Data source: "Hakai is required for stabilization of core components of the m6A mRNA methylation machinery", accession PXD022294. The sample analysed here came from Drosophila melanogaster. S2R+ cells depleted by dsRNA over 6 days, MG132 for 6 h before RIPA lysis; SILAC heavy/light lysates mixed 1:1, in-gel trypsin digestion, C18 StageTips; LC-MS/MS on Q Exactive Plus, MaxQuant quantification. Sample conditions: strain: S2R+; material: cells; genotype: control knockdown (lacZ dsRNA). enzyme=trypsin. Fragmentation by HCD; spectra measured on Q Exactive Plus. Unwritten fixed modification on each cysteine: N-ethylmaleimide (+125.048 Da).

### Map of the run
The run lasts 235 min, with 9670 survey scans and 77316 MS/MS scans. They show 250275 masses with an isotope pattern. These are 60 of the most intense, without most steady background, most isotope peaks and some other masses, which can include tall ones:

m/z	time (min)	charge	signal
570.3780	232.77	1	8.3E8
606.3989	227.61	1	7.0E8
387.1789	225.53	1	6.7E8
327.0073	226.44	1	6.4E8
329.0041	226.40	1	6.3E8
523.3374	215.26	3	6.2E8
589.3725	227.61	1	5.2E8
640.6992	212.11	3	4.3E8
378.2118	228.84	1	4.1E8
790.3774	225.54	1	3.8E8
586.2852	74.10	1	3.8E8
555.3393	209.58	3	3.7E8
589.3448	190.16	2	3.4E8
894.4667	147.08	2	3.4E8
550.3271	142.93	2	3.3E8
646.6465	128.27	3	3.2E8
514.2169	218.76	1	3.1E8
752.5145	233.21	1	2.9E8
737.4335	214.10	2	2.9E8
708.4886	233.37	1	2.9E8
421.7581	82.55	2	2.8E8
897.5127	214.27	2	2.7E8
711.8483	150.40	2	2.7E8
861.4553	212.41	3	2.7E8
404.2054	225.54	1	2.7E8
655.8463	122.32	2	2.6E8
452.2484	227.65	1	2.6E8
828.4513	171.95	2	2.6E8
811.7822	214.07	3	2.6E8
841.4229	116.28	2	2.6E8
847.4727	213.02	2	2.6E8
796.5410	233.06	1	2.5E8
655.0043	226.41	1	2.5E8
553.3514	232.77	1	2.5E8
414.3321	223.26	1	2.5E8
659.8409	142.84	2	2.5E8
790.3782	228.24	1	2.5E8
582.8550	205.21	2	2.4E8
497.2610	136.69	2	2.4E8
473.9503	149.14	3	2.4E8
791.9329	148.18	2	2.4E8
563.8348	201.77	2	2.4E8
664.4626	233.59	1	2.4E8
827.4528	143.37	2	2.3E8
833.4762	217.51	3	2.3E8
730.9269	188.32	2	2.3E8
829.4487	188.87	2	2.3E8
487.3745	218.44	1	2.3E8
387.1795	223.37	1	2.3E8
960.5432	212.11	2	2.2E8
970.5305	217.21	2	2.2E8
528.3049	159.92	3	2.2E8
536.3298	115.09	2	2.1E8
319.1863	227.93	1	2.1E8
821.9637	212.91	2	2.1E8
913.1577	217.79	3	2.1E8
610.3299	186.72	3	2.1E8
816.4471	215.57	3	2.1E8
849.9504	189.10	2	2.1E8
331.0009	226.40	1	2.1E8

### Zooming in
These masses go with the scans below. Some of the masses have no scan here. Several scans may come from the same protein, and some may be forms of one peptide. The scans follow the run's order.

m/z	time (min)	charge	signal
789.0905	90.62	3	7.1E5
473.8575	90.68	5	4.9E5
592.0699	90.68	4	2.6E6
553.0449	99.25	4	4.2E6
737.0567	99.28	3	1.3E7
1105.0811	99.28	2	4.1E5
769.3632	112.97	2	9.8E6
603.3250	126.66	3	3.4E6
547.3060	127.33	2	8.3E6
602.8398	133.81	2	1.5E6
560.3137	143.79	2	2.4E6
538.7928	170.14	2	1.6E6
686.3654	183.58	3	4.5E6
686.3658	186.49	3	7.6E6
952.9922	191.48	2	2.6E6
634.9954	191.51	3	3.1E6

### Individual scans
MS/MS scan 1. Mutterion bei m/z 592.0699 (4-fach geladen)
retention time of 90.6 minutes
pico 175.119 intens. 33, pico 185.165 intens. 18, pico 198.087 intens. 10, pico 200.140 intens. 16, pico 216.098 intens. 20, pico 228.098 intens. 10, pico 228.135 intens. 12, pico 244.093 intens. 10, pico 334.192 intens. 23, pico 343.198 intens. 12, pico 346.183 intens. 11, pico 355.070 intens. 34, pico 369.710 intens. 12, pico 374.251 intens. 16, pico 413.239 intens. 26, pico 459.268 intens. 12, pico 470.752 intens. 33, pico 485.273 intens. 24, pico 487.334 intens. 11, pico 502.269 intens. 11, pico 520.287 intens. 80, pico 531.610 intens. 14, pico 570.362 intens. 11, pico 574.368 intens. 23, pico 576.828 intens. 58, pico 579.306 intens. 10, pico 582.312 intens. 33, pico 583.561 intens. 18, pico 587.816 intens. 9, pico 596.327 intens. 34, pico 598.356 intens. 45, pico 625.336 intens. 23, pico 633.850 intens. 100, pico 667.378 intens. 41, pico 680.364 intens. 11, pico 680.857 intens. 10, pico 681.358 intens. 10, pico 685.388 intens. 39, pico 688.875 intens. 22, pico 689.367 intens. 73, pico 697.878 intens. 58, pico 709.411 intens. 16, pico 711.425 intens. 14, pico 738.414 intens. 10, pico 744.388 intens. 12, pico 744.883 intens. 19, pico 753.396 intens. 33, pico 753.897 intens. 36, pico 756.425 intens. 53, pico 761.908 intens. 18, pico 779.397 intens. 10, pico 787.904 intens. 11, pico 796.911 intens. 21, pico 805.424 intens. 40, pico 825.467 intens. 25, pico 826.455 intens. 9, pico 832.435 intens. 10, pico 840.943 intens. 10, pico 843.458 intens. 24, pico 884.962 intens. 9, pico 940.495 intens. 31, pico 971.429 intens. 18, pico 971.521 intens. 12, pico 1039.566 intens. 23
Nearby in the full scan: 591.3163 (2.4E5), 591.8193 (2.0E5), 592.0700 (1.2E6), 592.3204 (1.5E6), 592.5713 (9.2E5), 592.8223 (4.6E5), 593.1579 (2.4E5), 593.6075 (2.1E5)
Top hit: KIDAGLSASQQNLVDNHSIAKR
ID confidence: 0.99
Source protein: Spectrin alpha chain (alpha-Spec, P13395)
Explained peaks:
ion	m/z
y1	175.12
int(SQ-H2O)	198.09
int(AK)	200.14
int(SQ)	216.10
int(NL)	228.14
int(DAG)	244.09
b7-H2O++	334.19
b7++	343.20
b8-H2O++	369.71
y3	374.25
y7++	413.24
y8++	470.75
b5	485.27
y4	487.33
y9++	520.29
a6	570.36
y5	574.37
y10++	576.83
prec-NH3++++	587.82
b6	598.36
y11-NH3++	625.34
y11++	633.85
b7-H2O	667.38
b7	685.39
y12-H2O++	688.88
y12-NH3++	689.37
y12++	697.88
y6	711.43
b8-H2O	738.41
y13-NH3++	753.40
y13-NH3++ M+1	753.90
b8	756.43
y13++	761.91
y14-NH3++	796.91
y14++	805.42
y7	825.47
y15-NH3++	832.44
y15++	840.94
b9	843.46
y8	940.50
b10	971.52
y9	1039.57

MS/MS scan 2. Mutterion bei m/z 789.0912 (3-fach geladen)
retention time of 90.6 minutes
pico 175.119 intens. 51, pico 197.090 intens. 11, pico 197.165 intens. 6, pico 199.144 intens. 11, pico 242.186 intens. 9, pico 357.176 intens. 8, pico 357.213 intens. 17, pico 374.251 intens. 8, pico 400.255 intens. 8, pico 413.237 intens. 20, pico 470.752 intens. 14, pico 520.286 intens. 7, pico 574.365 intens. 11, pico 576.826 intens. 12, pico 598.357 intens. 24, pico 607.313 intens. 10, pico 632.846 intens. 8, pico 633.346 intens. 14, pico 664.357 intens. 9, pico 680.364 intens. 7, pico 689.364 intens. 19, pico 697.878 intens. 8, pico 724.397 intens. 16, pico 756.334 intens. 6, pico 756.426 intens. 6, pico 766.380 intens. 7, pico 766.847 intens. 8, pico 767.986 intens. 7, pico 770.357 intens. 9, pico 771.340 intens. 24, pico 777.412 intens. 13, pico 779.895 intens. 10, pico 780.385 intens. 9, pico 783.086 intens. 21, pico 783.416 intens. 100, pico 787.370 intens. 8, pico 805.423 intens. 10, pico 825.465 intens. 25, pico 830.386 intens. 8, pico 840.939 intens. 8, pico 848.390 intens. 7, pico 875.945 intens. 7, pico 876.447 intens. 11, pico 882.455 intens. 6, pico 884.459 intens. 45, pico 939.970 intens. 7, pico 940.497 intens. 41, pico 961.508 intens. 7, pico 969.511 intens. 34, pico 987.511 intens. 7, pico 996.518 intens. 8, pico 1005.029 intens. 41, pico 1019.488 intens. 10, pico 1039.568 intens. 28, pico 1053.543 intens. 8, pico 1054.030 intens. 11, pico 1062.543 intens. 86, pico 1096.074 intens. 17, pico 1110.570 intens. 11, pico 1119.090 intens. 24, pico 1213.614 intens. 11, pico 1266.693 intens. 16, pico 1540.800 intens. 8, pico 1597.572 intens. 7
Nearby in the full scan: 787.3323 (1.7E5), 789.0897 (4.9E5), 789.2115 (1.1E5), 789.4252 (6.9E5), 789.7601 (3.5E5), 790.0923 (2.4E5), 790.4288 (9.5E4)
Same neutral mass as scan 1, in a different charge state and at about the same time. The peaks in common include that scan's y8, y8++, y9, y9++, y10++, y12++, y14++ and y15++.
Top hit: KIDAGLSASQQNLVDNHSIAKR
ID confidence: 0.99
Source protein: Spectrin alpha chain (alpha-Spec, P13395)
Explained peaks:
ion	m/z
y1	175.12
b2	242.19
int(IDAG)	357.18
b3	357.21
y3	374.25
int(SIAK)	400.26
y7++	413.24
y8++	470.75
y9++	520.29
y5	574.37
y10++	576.83
b6	598.36
b12++	607.31
y12-NH3++	689.36
y12++	697.88
b8	756.43
prec-H2O+++	783.09
prec-NH3+++	783.42
y14++	805.42
y7	825.47
y15++	840.94
y16-NH3++	875.95
y16-NH3++ M+1	876.45
y16++	884.46
b18++	939.97
y8	940.50
y18++	969.51
b19-H2O++	987.51
b19++	996.52
y19++	1005.03
y9	1039.57
y20-H2O++	1053.54
y20-NH3++	1054.03
y20++	1062.54
b21++	1096.07
y21-NH3++	1110.57
y21++	1119.09
b12	1213.61
y11	1266.69
b15	1540.80

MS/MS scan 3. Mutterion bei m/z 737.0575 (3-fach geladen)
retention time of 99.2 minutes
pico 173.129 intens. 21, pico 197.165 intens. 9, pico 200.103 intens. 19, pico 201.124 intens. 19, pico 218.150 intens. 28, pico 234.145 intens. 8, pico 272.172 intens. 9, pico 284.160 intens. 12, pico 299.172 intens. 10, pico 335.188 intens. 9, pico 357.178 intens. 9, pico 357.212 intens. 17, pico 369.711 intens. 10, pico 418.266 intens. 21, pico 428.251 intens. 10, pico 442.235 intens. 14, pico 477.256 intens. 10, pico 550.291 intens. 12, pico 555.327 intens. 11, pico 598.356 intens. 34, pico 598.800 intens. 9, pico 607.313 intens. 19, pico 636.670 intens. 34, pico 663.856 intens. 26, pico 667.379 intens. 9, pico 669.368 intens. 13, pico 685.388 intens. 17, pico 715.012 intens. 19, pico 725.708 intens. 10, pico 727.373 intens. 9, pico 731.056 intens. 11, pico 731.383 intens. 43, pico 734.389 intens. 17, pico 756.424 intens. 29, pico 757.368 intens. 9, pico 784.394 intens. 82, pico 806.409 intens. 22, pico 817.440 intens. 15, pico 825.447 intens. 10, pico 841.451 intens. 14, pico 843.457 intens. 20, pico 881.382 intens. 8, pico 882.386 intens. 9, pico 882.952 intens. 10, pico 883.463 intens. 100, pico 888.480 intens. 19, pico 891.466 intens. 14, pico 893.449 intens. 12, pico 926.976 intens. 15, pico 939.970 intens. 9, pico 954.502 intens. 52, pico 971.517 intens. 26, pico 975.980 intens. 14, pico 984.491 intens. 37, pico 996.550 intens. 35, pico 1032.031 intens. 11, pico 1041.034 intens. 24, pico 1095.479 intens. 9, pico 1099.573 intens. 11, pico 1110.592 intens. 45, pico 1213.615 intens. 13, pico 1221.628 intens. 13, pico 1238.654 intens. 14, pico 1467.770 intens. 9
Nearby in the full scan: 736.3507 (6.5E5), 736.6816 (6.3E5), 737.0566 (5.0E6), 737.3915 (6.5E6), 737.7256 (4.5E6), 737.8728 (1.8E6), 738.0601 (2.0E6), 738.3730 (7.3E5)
Compared with scan 1, the neutral mass is about 156.10 Da lighter. Recurring here: scan 1's b6, b7, b8, b9 and b10. Shifted by that mass, divided by the ion's charge: that scan's y3 to 218.15 (y2 here), y5 to 418.27 (y4 here), y6 to 555.33 (y5 here), y7 to 669.37 (y6 here), y7++ to 335.19 (y6++ here).
Top hit: KIDAGLSASQQNLVDNHSIAK
ID confidence: 0.99
Source protein: Spectrin alpha chain (alpha-Spec, P13395)
Explained peaks:
ion	m/z
y2-NH3	201.12
y2	218.15
y6++	335.19
int(IDAG)	357.18
b3	357.21
b8-H2O++	369.71
y4	418.27
b4	428.25
y8++	442.24
b10-H2O++	477.26
b11++	550.29
y5	555.33
b6	598.36
b12-NH3++	598.80
b12++	607.31
b13++	663.86
b7-H2O	667.38
y6	669.37
b7	685.39
y13++	727.37
prec-H2O+++	731.06
prec-NH3+++	731.38
b8	756.42
y7	784.39
y15++	806.41
b9-H2O	825.45
b9	843.46
y17-NH3++	882.95
y8	883.46
y17++	891.47
y18++	926.98
b18++	939.97
b10	971.52
y19-NH3++	975.98
y19++	984.49
y9	996.55
b20++	1032.03
y20++	1041.03
b11	1099.57
y10	1110.59
b12	1213.62
y11-NH3	1221.63
y11	1238.65

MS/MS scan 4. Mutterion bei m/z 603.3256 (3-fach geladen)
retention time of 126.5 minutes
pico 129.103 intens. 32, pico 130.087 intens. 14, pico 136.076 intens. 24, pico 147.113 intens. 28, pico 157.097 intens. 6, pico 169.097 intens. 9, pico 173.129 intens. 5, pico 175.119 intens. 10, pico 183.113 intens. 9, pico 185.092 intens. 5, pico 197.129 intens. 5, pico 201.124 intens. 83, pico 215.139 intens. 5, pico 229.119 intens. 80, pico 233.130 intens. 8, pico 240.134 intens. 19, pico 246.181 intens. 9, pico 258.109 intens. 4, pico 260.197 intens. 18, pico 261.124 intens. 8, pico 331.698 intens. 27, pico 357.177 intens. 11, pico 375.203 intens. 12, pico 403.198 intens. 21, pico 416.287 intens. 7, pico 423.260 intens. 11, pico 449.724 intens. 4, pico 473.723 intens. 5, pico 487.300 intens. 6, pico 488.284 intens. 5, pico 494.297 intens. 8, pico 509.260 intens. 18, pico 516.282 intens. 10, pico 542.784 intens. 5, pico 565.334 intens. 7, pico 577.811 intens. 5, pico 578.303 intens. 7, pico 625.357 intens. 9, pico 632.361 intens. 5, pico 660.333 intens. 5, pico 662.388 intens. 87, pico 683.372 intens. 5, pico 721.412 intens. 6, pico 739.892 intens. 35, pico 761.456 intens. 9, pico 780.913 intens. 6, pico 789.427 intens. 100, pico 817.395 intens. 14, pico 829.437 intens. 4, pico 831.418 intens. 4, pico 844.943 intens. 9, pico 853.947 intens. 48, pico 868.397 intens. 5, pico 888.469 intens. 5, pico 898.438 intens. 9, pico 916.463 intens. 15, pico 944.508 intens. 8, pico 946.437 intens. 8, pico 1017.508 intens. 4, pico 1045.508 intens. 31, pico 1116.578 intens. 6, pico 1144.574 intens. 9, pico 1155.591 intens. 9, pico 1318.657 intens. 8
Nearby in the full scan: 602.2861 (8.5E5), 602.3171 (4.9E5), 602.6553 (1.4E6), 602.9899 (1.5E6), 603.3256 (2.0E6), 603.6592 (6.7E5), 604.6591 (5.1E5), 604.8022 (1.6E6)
Top hit: VEVNDRQGFVPAAYIK selected as M+2
ID confidence: 0.99
Source protein: Spectrin alpha chain (alpha-Spec, P13395)
Explained peaks:
ion	m/z
y1-H2O	129.10
y1-NH3	130.09
imm Y	136.08
y1	147.11
int(PA)	169.10
int(VP)	197.13
a2	201.12
b2	229.12
int(PAA)	240.13
y2	260.20
y6++	331.70
int(PAAY)	403.20
y3	423.26
b8++	449.72
y4	494.30
int(PAAYI)	516.28
y5	565.33
y11++	625.36
y6	662.39
y13++	739.89
y7	761.46
y14-NH3++	780.91
y14++	789.43
y15-H2O++	844.94
y15++	853.95
b8	898.44
a9	1017.51
b9	1045.51
a10	1116.58
b10	1144.57

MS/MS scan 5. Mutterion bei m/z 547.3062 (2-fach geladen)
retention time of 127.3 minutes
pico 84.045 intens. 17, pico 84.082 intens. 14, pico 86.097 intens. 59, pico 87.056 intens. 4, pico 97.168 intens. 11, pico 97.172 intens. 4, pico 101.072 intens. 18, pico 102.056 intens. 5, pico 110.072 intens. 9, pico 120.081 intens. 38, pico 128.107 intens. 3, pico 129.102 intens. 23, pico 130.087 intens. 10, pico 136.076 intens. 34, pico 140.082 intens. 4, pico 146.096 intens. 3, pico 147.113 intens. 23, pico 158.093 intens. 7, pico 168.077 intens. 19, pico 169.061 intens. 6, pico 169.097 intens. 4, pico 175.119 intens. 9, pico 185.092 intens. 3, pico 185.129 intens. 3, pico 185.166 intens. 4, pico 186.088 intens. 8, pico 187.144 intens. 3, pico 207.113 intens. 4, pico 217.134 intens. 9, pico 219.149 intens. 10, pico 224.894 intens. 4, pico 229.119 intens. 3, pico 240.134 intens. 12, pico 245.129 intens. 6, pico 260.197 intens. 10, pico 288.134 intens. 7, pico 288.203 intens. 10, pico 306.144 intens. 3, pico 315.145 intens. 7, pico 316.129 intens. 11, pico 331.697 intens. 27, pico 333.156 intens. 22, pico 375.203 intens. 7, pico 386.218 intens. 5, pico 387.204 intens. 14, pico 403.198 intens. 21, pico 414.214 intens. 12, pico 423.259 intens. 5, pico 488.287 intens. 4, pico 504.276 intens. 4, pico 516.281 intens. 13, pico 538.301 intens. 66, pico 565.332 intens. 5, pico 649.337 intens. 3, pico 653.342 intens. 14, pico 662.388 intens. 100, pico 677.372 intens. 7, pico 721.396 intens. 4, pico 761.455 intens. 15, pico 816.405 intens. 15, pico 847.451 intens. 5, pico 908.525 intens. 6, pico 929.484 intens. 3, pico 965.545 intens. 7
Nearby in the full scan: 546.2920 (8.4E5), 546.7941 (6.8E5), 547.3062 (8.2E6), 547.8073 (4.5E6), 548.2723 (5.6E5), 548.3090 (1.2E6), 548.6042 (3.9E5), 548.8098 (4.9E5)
Top hit: QGFVPAAYIK
ID confidence: 0.99
Source protein: Spectrin alpha chain (alpha-Spec, P13395)
Explained peaks:
ion	m/z
imm Q-NH3	84.05
imm K-NH3	84.08
imm L/I	86.10
a1	101.07
imm F	120.08
y1-H2O	129.10
y1-NH3	130.09
imm Y	136.08
y1	147.11
a2	158.09
b2-H2O	168.08
b2-NH3	169.06
int(PA)	169.10
b2	186.09
int(PAA)	240.13
y2	260.20
int(AAY)	306.14
b3-H2O	315.15
b3-NH3	316.13
y6++	331.70
b3	333.16
int(PAAY)	403.20
b4-H2O	414.21
y3	423.26
int(PAAYI)	516.28
prec-H2O++	538.30
y5	565.33
b7-H2O	653.34
y6	662.39
y7	761.46
b8-H2O	816.41
y8	908.53
b9-H2O	929.48
y9	965.55

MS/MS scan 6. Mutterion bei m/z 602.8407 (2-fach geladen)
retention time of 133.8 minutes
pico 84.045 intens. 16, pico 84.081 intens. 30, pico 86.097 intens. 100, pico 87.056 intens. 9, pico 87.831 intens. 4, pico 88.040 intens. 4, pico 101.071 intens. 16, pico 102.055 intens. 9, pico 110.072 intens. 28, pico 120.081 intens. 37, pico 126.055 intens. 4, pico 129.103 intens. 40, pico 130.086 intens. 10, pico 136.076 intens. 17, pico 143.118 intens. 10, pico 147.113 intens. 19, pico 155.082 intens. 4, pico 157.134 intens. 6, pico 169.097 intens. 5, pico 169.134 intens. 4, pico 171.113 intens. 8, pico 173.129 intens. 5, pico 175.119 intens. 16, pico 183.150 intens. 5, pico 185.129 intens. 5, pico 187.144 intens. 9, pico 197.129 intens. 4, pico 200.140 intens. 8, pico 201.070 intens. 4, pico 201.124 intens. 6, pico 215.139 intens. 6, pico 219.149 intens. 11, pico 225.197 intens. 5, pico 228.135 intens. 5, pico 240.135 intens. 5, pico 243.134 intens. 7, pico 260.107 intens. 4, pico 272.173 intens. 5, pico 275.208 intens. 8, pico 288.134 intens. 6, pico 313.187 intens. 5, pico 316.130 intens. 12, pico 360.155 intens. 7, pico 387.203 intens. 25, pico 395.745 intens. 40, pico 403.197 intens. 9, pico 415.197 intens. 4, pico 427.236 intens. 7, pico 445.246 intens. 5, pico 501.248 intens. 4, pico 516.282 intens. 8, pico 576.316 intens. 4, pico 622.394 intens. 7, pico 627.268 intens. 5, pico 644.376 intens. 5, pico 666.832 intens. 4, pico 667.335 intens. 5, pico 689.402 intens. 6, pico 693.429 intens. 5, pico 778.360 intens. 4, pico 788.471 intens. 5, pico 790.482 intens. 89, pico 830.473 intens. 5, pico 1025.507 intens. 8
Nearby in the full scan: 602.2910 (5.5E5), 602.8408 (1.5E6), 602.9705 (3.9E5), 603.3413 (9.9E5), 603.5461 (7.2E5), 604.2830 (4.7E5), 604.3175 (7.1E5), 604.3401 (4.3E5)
Top hit: [Gln->pyro-Glu]-QGFVPAAYIKK
ID confidence: 0.99
Source protein: Spectrin alpha chain (alpha-Spec, P13395)
Explained peaks:
ion	m/z
a1	84.05
imm K-NH3	84.08
imm L/I	86.10
imm Q	101.07
imm F	120.08
y1-H2O	129.10
y1-NH3	130.09
imm Y	136.08
y1	147.11
int(PA)	169.10
int(VP-CO)	169.13
int(VP)	197.13
int(PAA)	240.14
y2	275.21
a3	288.13
b3	316.13
a4	387.20
y7++	395.75
int(PAAY)	403.20
b4	415.20
int(PAAYI)	516.28
y5	622.39
int(PAAYIK)	644.38
y6	693.43
y7	790.48

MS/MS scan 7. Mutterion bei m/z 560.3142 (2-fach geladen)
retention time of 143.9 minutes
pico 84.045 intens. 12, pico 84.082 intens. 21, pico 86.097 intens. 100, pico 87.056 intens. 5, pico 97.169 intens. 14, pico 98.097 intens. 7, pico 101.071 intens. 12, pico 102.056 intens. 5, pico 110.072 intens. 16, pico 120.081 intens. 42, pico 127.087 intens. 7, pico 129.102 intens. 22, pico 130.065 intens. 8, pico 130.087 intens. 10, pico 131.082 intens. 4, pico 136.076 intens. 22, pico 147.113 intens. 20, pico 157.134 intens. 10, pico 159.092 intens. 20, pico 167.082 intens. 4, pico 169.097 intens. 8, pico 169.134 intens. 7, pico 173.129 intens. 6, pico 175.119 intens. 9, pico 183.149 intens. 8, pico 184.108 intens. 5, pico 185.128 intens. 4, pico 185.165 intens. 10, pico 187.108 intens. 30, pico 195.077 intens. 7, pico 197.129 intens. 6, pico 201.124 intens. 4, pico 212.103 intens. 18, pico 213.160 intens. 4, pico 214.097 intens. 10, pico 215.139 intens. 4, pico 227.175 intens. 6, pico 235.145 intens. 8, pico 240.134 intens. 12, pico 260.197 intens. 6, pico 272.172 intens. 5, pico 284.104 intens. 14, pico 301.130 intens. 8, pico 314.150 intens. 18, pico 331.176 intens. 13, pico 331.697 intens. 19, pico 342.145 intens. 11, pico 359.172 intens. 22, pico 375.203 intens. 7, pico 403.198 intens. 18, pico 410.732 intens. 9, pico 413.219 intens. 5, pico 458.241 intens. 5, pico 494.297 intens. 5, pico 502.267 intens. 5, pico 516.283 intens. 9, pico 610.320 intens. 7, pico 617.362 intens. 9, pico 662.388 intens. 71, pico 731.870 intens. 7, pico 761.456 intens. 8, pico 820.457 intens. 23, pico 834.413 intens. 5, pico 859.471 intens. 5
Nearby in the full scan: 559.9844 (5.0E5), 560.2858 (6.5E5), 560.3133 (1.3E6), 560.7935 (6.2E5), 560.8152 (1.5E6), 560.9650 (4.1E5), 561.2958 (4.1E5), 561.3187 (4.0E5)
Against scan 5, the neutral mass is about 26.02 Da heavier. Shared peaks include that scan's y1, y2, y6, y6++ and y7. Moved by the same mass: scan 5's b2 to 212.10, b3 to 359.17.
Top hit: [Delta:H(2)C(2)]-QGFVPAAYIK
ID confidence: 0.85
Could also be: none of these (0.15)
Source protein: Spectrin alpha chain (alpha-Spec, P13395)
Explained peaks:
ion	m/z
imm Q-NH3	84.05
imm K-NH3	84.08
imm L/I	86.10
imm Q	101.07
imm F	120.08
a1	127.09
y1-H2O	129.10
y1-NH3	130.09
imm Y	136.08
y1	147.11
int(PA)	169.10
int(VP-CO)	169.13
a2	184.11
b2-NH3	195.08
int(VP)	197.13
b2	212.10
int(PAA)	240.13
y2	260.20
a3	331.18
y6++	331.70
b3-NH3	342.15
b3	359.17
int(PAAY)	403.20
b4	458.24
y4	494.30
int(PAAYI)	516.28
y6	662.39
y7	761.46

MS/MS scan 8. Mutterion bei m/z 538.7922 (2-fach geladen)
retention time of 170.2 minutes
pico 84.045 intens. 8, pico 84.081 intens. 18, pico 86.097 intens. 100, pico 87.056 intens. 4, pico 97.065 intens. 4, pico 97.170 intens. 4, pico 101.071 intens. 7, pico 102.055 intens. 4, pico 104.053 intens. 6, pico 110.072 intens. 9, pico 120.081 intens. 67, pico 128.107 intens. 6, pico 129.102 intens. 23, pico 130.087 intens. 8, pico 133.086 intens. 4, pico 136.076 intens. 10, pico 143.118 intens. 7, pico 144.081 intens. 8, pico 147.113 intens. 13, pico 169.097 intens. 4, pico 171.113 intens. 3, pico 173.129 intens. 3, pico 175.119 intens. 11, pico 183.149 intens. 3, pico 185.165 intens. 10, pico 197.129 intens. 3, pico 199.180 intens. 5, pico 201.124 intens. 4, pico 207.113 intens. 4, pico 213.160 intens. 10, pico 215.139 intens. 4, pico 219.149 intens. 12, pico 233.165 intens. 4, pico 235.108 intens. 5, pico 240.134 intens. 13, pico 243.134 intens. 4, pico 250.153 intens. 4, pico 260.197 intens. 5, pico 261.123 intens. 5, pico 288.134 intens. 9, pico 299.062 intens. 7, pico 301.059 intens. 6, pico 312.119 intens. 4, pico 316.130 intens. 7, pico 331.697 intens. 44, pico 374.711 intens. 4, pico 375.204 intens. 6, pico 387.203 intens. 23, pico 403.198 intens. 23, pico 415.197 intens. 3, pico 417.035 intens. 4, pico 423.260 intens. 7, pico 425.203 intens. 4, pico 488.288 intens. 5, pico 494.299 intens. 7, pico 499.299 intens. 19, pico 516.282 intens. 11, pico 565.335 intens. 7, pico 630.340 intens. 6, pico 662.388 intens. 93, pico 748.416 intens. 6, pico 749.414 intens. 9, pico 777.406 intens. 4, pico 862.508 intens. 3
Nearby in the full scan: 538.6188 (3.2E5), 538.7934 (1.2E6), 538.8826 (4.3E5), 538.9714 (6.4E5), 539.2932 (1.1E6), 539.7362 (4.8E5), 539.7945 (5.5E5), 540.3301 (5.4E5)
Relative to scan 5, this peptide measures about 17.03 Da lighter. The peaks in common include that scan's y1, y2, y3, y5, y6 and y6++. Moved by the same mass: scan 5's b3 to 316.13.
Top hit: [Gln->pyro-Glu]-QGFVPAAYIK
ID confidence: 0.99
Source protein: Spectrin alpha chain (alpha-Spec, P13395)
Explained peaks:
ion	m/z
a1	84.05
imm K-NH3	84.08
imm L/I	86.10
imm Q	101.07
imm F	120.08
y1-H2O	129.10
y1-NH3	130.09
imm Y	136.08
y1	147.11
int(PA)	169.10
int(VP)	197.13
int(AY-CO)	207.11
int(AY)	235.11
int(PAA)	240.13
y2	260.20
a3	288.13
b3	316.13
y6++	331.70
a4	387.20
int(PAAY)	403.20
b4	415.20
y3	423.26
y4	494.30
int(PAAYI)	516.28
y5	565.34
y6	662.39

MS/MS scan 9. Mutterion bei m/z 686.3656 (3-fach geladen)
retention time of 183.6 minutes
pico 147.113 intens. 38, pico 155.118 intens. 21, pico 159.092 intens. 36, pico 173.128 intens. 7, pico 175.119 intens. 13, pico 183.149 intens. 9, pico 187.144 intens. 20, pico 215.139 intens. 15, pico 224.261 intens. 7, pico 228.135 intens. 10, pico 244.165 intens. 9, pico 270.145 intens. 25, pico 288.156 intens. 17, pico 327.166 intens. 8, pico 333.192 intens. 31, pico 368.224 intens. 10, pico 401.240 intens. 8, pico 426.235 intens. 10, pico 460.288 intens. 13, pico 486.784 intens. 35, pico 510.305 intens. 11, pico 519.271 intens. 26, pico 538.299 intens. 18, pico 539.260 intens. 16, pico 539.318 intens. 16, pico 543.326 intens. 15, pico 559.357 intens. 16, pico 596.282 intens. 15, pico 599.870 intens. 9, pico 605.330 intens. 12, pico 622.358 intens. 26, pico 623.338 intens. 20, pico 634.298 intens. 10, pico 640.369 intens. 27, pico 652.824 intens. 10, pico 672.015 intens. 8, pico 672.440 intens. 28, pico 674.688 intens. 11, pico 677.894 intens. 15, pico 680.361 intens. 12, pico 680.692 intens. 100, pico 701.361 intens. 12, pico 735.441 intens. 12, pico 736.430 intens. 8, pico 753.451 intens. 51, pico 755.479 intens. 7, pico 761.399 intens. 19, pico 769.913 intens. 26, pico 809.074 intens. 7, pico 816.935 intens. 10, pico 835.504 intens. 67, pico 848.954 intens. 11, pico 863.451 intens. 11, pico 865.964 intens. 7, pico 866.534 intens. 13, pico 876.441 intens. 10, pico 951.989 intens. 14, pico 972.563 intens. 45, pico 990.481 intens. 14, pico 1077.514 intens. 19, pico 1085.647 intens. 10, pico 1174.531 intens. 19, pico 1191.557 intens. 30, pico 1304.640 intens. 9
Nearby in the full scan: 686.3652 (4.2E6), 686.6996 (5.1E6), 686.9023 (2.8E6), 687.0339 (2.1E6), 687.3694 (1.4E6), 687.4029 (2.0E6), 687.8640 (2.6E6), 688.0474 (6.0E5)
Top hit: [Delta:H(2)C(2)]-KGDVLTLLNSNNKDWWK
ID confidence: 0.90
Source protein: Spectrin alpha chain (alpha-Spec, P13395)
Explained peaks:
ion	m/z
y1	147.11
b1	155.12
imm W	159.09
int(LT-CO)	187.14
int(LT)	215.14
int(LN)	228.14
b3	327.17
y2	333.19
b7-H2O++	368.22
b4	426.24
y3	519.27
y8++	539.26
b5	539.32
y9++	596.28
b6-H2O	622.36
b6-NH3	623.34
y4	634.30
b6	640.37
y10++	652.82
prec-H2O+++	680.36
prec-NH3+++	680.69
b7-H2O	735.44
b7-NH3	736.43
b7	753.45
b14-NH3++	761.40
b14++	769.91
y14++	865.96
b8	866.53
y6	876.44
y16++	951.99
y7	990.48
y8	1077.51
y9-NH3	1174.53
y9	1191.56
y10	1304.64

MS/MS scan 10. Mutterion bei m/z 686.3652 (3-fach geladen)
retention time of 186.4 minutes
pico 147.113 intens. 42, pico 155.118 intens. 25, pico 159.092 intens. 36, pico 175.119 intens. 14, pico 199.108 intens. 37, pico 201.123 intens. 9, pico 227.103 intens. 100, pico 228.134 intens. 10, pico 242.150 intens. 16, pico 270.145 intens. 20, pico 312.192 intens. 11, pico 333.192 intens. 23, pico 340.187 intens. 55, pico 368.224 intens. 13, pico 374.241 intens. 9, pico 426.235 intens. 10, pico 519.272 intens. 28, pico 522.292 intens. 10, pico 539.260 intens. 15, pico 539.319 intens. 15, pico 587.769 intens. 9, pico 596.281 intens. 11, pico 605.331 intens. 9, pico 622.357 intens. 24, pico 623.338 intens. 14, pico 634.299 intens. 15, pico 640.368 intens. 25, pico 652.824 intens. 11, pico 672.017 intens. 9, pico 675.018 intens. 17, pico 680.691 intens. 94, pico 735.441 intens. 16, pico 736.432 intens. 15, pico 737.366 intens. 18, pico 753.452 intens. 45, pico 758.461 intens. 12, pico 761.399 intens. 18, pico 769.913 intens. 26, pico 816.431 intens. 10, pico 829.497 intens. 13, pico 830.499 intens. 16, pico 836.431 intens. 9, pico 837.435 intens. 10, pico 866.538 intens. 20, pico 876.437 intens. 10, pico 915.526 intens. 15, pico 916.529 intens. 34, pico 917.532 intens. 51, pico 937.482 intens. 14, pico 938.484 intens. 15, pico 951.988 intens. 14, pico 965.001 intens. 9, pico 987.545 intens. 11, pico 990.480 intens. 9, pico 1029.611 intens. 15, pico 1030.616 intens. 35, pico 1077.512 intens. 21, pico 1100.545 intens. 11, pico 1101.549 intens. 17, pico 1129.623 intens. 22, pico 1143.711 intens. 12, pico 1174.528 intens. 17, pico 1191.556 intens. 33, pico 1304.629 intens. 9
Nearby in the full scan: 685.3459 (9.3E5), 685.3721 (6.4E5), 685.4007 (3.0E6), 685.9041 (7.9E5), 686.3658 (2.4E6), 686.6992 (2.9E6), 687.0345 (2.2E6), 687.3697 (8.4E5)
The same precursor as scan 9, but 3 min later. Shared peaks include that scan's y7, y8, y8++, y9, y9++, y10, y10++ and y16++.
Top hit: [Delta:H(2)C(2)]-KGDVLTLLNSNNKDWWK
ID confidence: 0.90
Source protein: Spectrin alpha chain (alpha-Spec, P13395)
Explained peaks:
ion	m/z
y1	147.11
b1	155.12
imm W	159.09
int(LN)	228.13
y2	333.19
b7-H2O++	368.22
b4	426.24
y3	519.27
b5-NH3	522.29
y8++	539.26
b5	539.32
y9-NH3++	587.77
y9++	596.28
b6-H2O	622.36
b6-NH3	623.34
y4	634.30
b6	640.37
y10++	652.82
prec-NH3+++	680.69
b7-H2O	735.44
b7	753.45
b14-NH3++	761.40
b14++	769.91
y13++	816.43
b8	866.54
y6	876.44
y16++	951.99
y7	990.48
y8	1077.51
y9-NH3	1174.53
y9	1191.56
y10	1304.63

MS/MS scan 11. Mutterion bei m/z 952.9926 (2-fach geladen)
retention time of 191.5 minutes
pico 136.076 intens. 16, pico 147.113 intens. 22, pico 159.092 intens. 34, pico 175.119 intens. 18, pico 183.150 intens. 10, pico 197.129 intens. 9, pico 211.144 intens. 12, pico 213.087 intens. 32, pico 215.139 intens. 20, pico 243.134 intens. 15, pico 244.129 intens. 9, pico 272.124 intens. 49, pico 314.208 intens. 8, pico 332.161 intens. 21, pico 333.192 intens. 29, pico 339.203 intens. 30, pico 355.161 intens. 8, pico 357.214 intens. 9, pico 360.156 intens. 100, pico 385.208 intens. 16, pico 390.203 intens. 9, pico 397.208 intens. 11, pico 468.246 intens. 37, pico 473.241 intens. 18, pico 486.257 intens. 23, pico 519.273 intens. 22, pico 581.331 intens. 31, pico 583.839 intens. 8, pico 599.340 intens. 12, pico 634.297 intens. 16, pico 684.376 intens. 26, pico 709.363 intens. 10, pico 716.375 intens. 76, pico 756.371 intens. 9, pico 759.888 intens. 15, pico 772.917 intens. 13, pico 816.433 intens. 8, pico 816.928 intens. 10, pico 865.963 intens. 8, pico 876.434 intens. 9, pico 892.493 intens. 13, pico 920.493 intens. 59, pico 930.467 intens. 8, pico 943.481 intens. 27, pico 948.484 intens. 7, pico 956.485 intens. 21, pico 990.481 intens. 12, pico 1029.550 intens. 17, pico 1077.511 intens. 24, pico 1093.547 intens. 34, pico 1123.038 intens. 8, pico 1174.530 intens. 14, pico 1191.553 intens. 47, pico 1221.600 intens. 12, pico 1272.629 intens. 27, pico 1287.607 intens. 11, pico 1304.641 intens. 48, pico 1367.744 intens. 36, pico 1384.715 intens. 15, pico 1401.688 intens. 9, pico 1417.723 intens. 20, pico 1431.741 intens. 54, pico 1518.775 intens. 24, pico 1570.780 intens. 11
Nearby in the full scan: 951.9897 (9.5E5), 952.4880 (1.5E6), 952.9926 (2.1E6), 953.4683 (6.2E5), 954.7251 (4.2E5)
Top hit: GDVLTLLNSNNKDWWK selected as M+2
ID confidence: 0.99
Source protein: Spectrin alpha chain (alpha-Spec, P13395)
Explained peaks:
ion	m/z
y1	147.11
imm W	159.09
int(LT-H2O)	197.13
int(LT)	215.14
a3	244.13
b3	272.12
int(VLT)	314.21
y2	333.19
a4	357.21
b4	385.21
b5-H2O	468.25
b5	486.26
y3	519.27
b6-H2O	581.33
b6	599.34
y4	634.30
y11++	709.36
y12++	759.89
y13++	816.43
y13++ M+1	816.93
y14++	865.96
y6	876.43
prec-NH3++	943.48
y7	990.48
y8	1077.51
y9-NH3	1174.53
y9	1191.55
y10-NH3	1287.61
y10	1304.64
b13	1384.72
y11	1417.72
y12	1518.78
b14	1570.78

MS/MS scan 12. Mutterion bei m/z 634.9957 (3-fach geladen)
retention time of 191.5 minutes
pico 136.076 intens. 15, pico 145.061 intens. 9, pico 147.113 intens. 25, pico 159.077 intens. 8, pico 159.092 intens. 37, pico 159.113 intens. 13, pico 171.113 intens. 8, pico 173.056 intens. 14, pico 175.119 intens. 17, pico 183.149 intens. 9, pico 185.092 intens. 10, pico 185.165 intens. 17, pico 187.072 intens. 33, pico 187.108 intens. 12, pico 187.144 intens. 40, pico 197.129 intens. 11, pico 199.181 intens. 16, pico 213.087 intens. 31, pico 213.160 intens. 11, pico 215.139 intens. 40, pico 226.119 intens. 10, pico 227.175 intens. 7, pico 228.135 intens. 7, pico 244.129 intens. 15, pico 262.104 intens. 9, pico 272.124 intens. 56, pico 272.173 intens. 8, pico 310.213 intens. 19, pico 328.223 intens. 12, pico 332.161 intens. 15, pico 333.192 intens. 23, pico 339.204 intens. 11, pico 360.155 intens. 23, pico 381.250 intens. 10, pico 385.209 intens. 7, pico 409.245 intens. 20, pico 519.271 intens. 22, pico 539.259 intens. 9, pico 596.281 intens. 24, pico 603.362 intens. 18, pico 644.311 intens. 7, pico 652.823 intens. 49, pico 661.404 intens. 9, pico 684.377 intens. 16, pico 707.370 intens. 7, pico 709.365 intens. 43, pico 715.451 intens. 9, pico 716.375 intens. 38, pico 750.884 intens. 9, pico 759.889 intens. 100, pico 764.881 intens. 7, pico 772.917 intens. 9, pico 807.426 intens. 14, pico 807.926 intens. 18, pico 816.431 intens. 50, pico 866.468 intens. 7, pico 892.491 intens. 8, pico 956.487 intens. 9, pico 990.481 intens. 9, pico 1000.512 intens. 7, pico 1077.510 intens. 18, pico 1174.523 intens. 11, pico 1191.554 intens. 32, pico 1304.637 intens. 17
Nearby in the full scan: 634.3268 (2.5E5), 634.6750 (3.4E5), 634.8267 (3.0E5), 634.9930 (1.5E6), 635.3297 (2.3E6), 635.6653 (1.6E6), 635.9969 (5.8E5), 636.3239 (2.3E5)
Compared with scan 10, this peptide measures about 154.11 Da lighter. Shared peaks include scan 10's y7, y8, y8++, y9, y9++, y10, y10++ and y13++. Moved by the same mass: that scan's b4 to 272.12 (b3 here), b5 to 385.21 (b4 here).
Top hit: GDVLTLLNSNNKDWWK
ID confidence: 0.99
Source protein: Spectrin alpha chain (alpha-Spec, P13395)
Explained peaks:
ion	m/z
a2	145.06
y1	147.11
imm W	159.09
b2	173.06
int(VL-CO)	185.17
int(LT-CO)	187.14
int(LT-H2O)	197.13
int(LL-CO)	199.18
int(VL)	213.16
int(LT)	215.14
int(LL)	227.18
int(LN)	228.14
a3	244.13
b3	272.12
int(LTL-H2O)	310.21
int(LTL)	328.22
y2	333.19
b4	385.21
y3	519.27
y8++	539.26
y9++	596.28
y10-NH3++	644.31
y10++	652.82
y11++	709.37
y12-H2O++	750.88
y12++	759.89
y13-H2O++	807.43
y13-H2O++ M+1	807.93
y13++	816.43
y7	990.48
y8	1077.51
y9-NH3	1174.52
y9	1191.55
y10	1304.64

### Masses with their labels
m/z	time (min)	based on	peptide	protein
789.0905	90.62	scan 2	KIDAGLSASQQNLVDNHSIAKR	alpha-Spec
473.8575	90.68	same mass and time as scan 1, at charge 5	KIDAGLSASQQNLVDNHSIAKR	alpha-Spec
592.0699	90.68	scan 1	KIDAGLSASQQNLVDNHSIAKR	alpha-Spec
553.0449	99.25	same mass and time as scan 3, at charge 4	KIDAGLSASQQNLVDNHSIAK	alpha-Spec
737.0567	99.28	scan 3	KIDAGLSASQQNLVDNHSIAK	alpha-Spec
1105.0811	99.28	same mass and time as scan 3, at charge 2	KIDAGLSASQQNLVDNHSIAK	alpha-Spec
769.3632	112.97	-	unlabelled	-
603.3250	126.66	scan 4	VEVNDRQGFVPAAYIK selected as M+2	alpha-Spec
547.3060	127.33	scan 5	QGFVPAAYIK	alpha-Spec
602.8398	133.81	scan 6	[Gln->pyro-Glu]-QGFVPAAYIKK	alpha-Spec
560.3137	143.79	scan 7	[Delta:H(2)C(2)]-QGFVPAAYIK	alpha-Spec
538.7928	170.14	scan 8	[Gln->pyro-Glu]-QGFVPAAYIK	alpha-Spec
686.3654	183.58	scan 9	[Delta:H(2)C(2)]-KGDVLTLLNSNNKDWWK	alpha-Spec
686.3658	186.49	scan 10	[Delta:H(2)C(2)]-KGDVLTLLNSNNKDWWK	alpha-Spec
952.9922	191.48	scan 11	GDVLTLLNSNNKDWWK selected as M+2	alpha-Spec
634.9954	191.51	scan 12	GDVLTLLNSNNKDWWK	alpha-Spec

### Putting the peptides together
- Scans 1, 2, 3, 4, 5, 6, 7, 8, 9, 10, 11 and 12: 7 peptides of Spectrin alpha chain (alpha-Spec, P13395). These scans cover residues 993-1047 of its 2415 residues.